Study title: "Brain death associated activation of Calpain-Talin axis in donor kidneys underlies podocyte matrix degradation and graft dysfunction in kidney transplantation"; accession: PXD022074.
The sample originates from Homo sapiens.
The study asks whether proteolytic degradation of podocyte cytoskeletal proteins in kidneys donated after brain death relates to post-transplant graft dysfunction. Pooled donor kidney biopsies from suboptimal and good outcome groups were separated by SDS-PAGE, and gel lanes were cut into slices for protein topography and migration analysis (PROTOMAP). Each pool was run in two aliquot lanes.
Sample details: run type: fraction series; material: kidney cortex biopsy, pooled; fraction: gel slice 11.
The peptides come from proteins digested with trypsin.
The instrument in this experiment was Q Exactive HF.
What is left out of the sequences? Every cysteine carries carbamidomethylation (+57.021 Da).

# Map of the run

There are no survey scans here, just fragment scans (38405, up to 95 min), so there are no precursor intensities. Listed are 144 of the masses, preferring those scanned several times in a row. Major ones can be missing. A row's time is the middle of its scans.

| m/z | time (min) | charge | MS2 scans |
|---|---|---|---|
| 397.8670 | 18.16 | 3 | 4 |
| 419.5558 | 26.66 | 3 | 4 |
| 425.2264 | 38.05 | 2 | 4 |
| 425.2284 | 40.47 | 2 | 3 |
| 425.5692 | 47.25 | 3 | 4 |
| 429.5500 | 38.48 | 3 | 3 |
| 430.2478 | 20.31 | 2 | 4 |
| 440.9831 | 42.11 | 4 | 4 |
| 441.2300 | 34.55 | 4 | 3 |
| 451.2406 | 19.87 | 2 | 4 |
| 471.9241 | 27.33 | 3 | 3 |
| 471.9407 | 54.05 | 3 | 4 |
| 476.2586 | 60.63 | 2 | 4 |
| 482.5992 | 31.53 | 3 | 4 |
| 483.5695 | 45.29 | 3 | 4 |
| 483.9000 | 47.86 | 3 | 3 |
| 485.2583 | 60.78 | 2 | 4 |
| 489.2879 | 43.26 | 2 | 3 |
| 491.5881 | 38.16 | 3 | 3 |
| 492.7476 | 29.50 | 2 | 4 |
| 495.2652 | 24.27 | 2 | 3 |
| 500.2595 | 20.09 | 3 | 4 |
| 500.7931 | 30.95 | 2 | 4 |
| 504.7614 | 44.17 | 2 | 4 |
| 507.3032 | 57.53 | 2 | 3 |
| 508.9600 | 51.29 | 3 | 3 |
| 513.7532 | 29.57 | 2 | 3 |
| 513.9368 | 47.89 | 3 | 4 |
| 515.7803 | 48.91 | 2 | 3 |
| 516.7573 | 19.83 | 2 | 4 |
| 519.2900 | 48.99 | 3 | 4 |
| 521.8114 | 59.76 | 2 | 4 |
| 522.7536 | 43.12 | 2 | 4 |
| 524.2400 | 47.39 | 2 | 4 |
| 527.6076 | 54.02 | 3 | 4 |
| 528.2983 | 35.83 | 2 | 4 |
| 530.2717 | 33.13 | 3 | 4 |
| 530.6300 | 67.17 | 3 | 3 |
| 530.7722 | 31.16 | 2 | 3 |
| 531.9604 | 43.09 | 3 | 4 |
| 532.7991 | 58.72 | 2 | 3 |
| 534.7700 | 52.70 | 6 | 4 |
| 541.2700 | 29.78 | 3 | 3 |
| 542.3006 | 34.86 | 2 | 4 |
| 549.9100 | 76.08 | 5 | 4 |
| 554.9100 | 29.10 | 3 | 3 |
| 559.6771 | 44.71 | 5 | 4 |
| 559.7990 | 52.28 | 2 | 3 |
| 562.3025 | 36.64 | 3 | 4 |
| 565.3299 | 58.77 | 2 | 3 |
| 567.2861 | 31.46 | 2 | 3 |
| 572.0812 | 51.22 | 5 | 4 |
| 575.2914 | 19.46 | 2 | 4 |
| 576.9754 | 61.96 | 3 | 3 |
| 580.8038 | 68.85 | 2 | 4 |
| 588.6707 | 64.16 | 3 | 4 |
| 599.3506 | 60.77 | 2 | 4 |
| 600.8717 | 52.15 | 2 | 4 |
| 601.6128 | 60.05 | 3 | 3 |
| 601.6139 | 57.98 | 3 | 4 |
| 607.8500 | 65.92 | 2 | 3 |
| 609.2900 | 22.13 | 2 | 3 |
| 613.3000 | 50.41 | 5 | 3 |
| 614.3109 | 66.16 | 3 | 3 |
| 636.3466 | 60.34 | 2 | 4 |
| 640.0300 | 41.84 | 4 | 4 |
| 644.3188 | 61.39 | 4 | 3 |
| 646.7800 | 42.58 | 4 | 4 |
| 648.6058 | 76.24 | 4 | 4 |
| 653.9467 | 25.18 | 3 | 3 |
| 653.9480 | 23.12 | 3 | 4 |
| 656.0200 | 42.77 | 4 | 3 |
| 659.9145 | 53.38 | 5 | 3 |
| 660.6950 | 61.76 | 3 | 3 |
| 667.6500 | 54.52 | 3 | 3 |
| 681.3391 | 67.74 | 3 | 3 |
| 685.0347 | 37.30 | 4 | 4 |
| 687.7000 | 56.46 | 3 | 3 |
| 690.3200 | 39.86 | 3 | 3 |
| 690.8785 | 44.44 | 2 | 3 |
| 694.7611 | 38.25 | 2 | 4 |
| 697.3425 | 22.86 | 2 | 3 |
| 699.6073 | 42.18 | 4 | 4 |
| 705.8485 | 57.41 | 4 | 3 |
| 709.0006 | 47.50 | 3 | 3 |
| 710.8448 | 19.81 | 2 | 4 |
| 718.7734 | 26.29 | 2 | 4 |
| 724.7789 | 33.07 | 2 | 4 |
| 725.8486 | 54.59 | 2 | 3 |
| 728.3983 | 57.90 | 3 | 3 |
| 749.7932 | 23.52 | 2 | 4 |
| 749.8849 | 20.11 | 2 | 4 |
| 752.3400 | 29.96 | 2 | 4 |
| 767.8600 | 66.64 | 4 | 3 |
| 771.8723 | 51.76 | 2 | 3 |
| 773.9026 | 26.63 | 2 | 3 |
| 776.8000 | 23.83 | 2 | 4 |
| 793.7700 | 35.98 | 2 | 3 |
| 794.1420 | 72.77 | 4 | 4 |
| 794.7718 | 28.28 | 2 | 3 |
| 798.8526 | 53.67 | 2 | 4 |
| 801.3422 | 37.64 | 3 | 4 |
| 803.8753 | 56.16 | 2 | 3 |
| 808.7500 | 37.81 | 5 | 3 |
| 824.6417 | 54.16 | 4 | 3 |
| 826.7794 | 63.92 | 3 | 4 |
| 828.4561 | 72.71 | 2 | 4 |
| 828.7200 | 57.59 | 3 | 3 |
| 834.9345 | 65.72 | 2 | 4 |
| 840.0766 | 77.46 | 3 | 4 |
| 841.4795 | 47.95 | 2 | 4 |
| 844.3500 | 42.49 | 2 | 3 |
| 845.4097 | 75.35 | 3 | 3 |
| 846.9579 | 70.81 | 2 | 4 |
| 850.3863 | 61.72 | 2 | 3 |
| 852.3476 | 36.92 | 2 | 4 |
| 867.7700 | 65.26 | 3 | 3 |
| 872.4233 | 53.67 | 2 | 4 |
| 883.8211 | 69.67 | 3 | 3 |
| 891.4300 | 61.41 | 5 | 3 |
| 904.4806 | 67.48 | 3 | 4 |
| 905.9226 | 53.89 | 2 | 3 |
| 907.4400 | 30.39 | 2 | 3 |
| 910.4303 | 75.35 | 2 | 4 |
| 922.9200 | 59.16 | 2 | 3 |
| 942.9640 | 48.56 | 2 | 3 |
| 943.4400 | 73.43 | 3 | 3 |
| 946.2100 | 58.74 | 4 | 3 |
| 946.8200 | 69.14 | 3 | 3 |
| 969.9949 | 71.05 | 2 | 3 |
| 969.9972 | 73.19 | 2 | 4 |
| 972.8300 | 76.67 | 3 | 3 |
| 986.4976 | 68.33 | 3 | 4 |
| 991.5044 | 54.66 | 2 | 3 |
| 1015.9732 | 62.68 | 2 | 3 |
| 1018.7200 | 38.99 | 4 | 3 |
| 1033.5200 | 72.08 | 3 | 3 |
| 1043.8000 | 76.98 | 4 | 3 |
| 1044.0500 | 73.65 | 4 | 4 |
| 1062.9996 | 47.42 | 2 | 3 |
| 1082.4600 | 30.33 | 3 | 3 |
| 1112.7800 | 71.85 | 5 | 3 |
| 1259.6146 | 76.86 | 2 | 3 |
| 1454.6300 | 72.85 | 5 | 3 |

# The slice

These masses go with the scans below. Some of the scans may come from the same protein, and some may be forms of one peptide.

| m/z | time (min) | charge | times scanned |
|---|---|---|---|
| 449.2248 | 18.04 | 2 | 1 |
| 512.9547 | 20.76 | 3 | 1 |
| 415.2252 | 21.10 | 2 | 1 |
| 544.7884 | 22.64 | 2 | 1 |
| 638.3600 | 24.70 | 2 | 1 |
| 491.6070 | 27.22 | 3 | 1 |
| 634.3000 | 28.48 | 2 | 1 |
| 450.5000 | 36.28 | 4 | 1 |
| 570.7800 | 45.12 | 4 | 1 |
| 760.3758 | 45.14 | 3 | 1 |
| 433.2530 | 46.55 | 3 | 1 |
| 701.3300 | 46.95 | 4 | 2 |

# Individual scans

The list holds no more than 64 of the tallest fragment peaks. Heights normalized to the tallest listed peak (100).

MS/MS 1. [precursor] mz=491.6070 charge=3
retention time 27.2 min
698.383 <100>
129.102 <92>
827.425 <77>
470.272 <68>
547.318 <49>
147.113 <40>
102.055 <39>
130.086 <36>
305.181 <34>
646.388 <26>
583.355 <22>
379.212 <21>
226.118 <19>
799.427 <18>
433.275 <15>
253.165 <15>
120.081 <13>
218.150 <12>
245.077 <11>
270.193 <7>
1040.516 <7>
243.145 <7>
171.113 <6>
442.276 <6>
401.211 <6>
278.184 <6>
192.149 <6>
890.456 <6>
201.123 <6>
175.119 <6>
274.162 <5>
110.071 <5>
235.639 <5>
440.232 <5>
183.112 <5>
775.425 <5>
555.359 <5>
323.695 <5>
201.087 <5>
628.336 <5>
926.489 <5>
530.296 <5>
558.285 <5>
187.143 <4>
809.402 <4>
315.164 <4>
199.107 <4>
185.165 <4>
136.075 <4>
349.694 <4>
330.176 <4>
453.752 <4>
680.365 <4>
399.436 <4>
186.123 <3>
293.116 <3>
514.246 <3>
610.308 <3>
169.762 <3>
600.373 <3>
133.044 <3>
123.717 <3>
Matches: {"LRAELDEVNKSAK": "very strong, 99%"}
Protein: Lamin-B2 (LMNB2, Q03252)
Peak identities:
147.113: y1
218.150: y2
305.181: y3
433.275: y4
547.318: y5
274.162: y5++
646.388: y6
323.695: y6++
775.425: y7
890.456: y8
680.365: y12++
270.193: b2
470.272: b4
235.639: b4++
583.355: b5
698.383: b6
349.694: b6++
827.425: b7
926.489: b8
628.336: b11++
129.102: y1-H2O
130.086: y1-NH3
201.123: y2-NH3
530.296: y5-NH3
379.212: y7-H2O++
558.285: y10-NH3++
253.165: b2-NH3
442.276: a4
555.359: a5
799.427: a7
201.087: internal AE
243.145: internal NK
245.077: internal DE
330.176: internal NKS
401.211: internal NKSA
102.055: immonium E

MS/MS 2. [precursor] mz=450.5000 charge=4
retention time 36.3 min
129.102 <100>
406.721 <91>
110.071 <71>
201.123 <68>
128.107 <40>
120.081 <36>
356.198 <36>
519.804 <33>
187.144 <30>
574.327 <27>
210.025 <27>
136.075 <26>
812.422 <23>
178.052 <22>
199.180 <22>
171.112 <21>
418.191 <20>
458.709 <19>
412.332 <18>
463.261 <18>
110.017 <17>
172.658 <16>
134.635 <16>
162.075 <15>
Matches: {"DIKSDSILLTHDGRVK selected as M+2": "strong, 90%"}
Protein: Serine/threonine-protein kinase PAK 4 (PAK4, O96013)
Peak identities:
574.327: y5
356.198: y6++
406.721: y7++
463.261: y8++
519.804: y9++
129.102: y1-H2O
201.123: a2
418.191: internal KSDS
110.071: immonium H

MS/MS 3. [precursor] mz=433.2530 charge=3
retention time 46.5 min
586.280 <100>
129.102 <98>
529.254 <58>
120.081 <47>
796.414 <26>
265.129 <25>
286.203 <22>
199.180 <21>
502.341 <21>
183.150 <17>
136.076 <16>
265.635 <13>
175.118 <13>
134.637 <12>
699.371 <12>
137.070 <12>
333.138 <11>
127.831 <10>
Matches: {"LLKFPLGPCPR": "very strong, 99%"}
Protein: Lysosomal acid phosphatase (ACP2, P11117)
Peak identities:
175.118: y1
529.254: y4
265.129: y4++
586.280: y5
699.371: y6
796.414: y7
502.341: b4
199.180: a2
120.081: immonium F

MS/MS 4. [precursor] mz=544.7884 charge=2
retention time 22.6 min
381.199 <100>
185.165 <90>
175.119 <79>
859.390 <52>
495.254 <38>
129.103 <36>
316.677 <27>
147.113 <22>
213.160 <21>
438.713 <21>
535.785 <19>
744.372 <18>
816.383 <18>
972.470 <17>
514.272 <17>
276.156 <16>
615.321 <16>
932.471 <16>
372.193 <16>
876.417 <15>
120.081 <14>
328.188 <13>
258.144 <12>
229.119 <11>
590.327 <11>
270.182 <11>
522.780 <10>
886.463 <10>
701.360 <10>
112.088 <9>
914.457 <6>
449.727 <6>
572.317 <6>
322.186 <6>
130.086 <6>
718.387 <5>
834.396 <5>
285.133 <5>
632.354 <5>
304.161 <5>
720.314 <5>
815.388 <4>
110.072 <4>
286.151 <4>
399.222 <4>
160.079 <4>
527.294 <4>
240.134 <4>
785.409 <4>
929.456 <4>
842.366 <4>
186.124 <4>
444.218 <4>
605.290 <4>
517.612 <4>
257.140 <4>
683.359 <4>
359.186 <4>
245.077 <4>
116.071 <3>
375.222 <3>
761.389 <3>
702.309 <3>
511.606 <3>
Matches: {"VLDETARER": "very strong, 99%"}
Protein: Lamin-B2 (LMNB2, Q03252)
Peak identities:
175.119: y1
304.161: y2
316.677: y5++
761.389: y6
381.199: y6++
876.417: y7
438.713: y7++
495.254: y8++
213.160: b2
328.188: b3
785.409: b7
914.457: b8
286.151: y2-H2O
514.272: y4-NH3
615.321: y5-NH3
372.193: y6-H2O++
859.390: y7-NH3
972.470: y8-NH3
185.165: a2
886.463: a8
535.785: precursor-H2O++
229.119: internal LD
245.077: internal DE
112.088: immonium R-NH3

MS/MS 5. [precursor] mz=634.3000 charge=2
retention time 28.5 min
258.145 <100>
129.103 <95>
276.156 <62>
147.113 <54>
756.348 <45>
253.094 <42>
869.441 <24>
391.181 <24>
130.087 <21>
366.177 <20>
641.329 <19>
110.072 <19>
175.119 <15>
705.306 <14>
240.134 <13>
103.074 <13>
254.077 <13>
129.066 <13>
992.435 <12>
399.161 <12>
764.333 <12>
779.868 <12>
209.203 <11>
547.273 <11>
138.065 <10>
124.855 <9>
Matches: {"(+42.01)-NNQIDHIDEK": "strong, 85%", "none of these": "very weak, 15%"}
Protein: Lumican (LUM, P51884)
Peak identities:
147.113: y1
276.156: y2
391.181: y3
641.329: y5
756.348: y6
869.441: y7
399.161: b3
764.333: b6
992.435: b8
129.103: y1-H2O
130.087: y1-NH3
258.145: y2-H2O
547.273: y9-H2O++
253.094: b2-H2O
254.077: b2-NH3
129.066: a1
366.177: internal IDH
110.072: immonium H

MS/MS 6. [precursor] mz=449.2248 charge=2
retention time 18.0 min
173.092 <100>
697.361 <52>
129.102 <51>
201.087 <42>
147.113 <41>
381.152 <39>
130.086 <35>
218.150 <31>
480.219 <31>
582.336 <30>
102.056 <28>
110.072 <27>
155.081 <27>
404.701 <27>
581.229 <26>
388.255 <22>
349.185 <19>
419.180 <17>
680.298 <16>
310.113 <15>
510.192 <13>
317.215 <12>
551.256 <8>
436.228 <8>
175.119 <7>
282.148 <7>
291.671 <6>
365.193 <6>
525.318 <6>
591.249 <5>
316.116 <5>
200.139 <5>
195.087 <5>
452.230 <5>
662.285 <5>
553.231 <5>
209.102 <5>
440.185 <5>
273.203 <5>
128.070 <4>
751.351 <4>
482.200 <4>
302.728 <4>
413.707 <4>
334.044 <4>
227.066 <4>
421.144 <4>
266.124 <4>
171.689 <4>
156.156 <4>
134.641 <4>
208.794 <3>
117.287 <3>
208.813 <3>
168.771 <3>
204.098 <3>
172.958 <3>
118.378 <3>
Matches: {"AEDGHAVAK": "very strong, 99%"}
Protein: Lamin-B2 (LMNB2, Q03252)
Peak identities:
147.113: y1
218.150: y2
317.215: y3
388.255: y4
525.318: y5
582.336: y6
291.671: y6++
697.361: y7
349.185: y7++
413.707: y8++
201.087: b2
316.116: b3
510.192: b5
581.229: b6
680.298: b7
129.102: y1-H2O
130.086: y1-NH3
200.139: y2-H2O
404.701: y8-H2O++
662.285: b7-H2O
173.092: a2
482.200: a5
195.087: internal GH
209.102: internal HA
266.124: internal GHA
310.113: internal DGH
365.193: internal GHAV
381.152: internal DGHA
102.056: immonium E
110.072: immonium H

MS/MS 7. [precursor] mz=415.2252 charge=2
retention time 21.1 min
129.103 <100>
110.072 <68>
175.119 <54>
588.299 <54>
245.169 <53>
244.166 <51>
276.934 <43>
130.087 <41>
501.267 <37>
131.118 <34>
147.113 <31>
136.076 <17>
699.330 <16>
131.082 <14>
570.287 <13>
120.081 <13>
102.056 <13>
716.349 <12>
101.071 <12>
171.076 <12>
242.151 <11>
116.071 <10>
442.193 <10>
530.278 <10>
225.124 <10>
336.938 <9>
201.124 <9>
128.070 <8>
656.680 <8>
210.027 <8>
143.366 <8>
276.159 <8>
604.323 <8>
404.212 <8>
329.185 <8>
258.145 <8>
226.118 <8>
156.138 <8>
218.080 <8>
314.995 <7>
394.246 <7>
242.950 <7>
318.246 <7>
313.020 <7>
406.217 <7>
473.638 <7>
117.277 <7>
Matches: {"IQSPQEK": "very strong, 99%"}
Protein: ADP-ribosylation factor-binding protein GGA2 (GGA2, Q9UJY4)
Peak identities:
147.113: y1
276.159: y2
404.212: y3
501.267: y4
588.299: y5
716.349: y6
242.151: b2
329.185: b3
129.103: y1-H2O
130.087: y1-NH3
258.145: y2-H2O
570.287: y5-H2O
699.330: y6-NH3
225.124: b2-NH3
406.217: precursor-H2O++
442.193: internal SPQE
101.071: immonium Q
102.056: immonium E

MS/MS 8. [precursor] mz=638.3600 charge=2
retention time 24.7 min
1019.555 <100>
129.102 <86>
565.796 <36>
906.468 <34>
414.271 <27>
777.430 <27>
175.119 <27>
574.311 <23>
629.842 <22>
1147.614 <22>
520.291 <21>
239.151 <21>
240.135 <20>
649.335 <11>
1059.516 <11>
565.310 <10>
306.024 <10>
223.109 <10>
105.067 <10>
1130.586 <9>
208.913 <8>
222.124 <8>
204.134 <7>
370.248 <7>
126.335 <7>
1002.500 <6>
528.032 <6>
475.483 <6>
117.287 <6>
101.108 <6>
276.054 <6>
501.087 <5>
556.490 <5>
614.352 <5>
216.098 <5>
Matches: {"KQLEKETLMR": "very strong, 99%"}
Protein: Lamin-B2 (LMNB2, Q03252)
Peak identities:
175.119: y1
520.291: y4
649.335: y5
777.430: y6
906.468: y7
1019.555: y8
1147.614: y9
574.311: y9++
370.248: b3
1130.586: y9-NH3
565.310: y9-H2O++
565.796: y9-NH3++
239.151: b2-H2O
240.135: b2-NH3
101.108: a1
629.842: precursor-NH3++

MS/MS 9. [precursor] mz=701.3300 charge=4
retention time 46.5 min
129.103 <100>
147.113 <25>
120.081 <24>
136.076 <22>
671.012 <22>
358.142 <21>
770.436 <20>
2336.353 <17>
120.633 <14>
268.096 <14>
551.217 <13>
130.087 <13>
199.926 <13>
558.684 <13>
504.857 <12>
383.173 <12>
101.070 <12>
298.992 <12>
Matches: not identified

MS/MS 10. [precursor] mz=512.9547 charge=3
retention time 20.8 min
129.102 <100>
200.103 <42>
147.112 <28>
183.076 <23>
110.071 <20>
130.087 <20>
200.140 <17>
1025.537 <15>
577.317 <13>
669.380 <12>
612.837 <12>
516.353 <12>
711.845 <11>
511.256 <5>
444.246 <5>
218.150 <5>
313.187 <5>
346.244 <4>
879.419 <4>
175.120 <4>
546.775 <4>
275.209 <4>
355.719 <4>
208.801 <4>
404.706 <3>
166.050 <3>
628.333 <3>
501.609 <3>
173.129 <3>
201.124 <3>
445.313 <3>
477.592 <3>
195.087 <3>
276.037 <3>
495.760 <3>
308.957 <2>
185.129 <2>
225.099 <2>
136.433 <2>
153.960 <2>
Matches: {"AQLAKAEDGHAVAKK": "very strong, 99%"}
Protein: Lamin-B2 (LMNB2, Q03252)
Peak identities:
147.112: y1
275.209: y2
346.244: y3
445.313: y4
516.353: y5
355.719: y7++
1025.537: y10
577.317: y11++
612.837: y12++
669.380: y13++
200.103: b2
313.187: b3
511.256: b10++
546.775: b11++
129.102: y1-H2O
130.087: y1-NH3
183.076: b2-NH3
185.129: internal LA
195.087: internal GH
200.140: internal AK
110.071: immonium H

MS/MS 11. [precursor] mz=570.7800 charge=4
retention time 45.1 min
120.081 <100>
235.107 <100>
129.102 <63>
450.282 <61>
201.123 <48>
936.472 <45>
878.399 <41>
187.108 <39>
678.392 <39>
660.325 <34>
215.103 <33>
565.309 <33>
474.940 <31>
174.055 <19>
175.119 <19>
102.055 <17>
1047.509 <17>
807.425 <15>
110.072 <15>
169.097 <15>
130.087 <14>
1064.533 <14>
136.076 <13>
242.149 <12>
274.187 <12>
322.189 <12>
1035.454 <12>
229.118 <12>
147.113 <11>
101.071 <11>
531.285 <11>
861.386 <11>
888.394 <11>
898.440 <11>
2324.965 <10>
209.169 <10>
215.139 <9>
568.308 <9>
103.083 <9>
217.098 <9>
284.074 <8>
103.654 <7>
Matches: {"VDLEN(+0.98)RCQSLQEELDFRK": "weak, 55%", "VDLENRCQSLQEELDFRK selected as M+1": "very weak, 30%", "VDLENRCQ(+0.98)SLQEELDFRK": "very weak, 10%"}
The 1 Da shift has two readings: isotope or deamidation.
Protein: Lamin-B2 (LMNB2, Q03252)
Peak identities (top candidate):
147.113: y1
450.282: y3
565.309: y4
678.392: y5
807.425: y6
936.472: y7
1064.533: y8
215.103: b2
888.394: b7
129.102: y1-H2O
130.087: y1-NH3
1047.509: y8-NH3
187.108: a2
201.123: internal SL
229.118: internal DL
242.149: internal LQ
101.071: immonium Q
102.055: immonium E
120.081: immonium F

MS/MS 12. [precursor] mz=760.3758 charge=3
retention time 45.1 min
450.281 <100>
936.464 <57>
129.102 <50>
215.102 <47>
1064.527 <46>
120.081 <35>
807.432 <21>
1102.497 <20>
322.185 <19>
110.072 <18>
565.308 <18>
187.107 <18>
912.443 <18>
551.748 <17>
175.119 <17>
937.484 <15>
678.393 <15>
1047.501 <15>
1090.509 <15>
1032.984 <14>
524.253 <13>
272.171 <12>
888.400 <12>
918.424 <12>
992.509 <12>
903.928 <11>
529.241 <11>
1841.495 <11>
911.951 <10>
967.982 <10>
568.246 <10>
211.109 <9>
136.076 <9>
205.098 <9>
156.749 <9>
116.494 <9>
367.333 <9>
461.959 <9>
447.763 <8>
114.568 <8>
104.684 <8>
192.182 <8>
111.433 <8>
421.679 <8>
Matches: {"VDLENRCQSLQEELDFRK": "very strong, 99%"}
Protein: Lamin-B2 (LMNB2, Q03252)
Peak identities:
450.281: y3
565.308: y4
678.393: y5
807.432: y6
936.464: y7
1064.527: y8
911.951: y14++
1090.509: y17++
215.102: b2
1102.497: b9
551.748: b9++
129.102: y1-H2O
1047.501: y8-NH3
524.253: y8-NH3++
187.107: a2
120.081: immonium F

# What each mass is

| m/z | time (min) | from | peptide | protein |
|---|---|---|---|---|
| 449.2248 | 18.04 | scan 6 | AEDGHAVAK | LMNB2 |
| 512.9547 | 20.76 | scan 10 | AQLAKAEDGHAVAKK | LMNB2 |
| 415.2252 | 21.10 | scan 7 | IQSPQEK | GGA2 |
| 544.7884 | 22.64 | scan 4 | VLDETARER | LMNB2 |
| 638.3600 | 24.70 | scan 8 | KQLEKETLMR | LMNB2 |
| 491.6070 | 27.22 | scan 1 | LRAELDEVNKSAK | LMNB2 |
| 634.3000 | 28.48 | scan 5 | (+42.01)-NNQIDHIDEK | LUM |
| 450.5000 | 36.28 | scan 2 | DIKSDSILLTHDGRVK selected as M+2 | PAK4 |
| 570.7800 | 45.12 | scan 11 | VDLEN(+0.98)RCQSLQEELDFRK (uncertain) | LMNB2 |
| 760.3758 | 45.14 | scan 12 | VDLENRCQSLQEELDFRK | LMNB2 |
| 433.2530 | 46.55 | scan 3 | LLKFPLGPCPR | ACP2 |
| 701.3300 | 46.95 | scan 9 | unknown | - |

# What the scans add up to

- Scans 1, 4, 6, 8, 10, 11 and 12: 6 peptides of Lamin-B2 (LMNB2, Q03252). These scans cover residues 106-114, 124-136 and 182-223 of its 620 residues.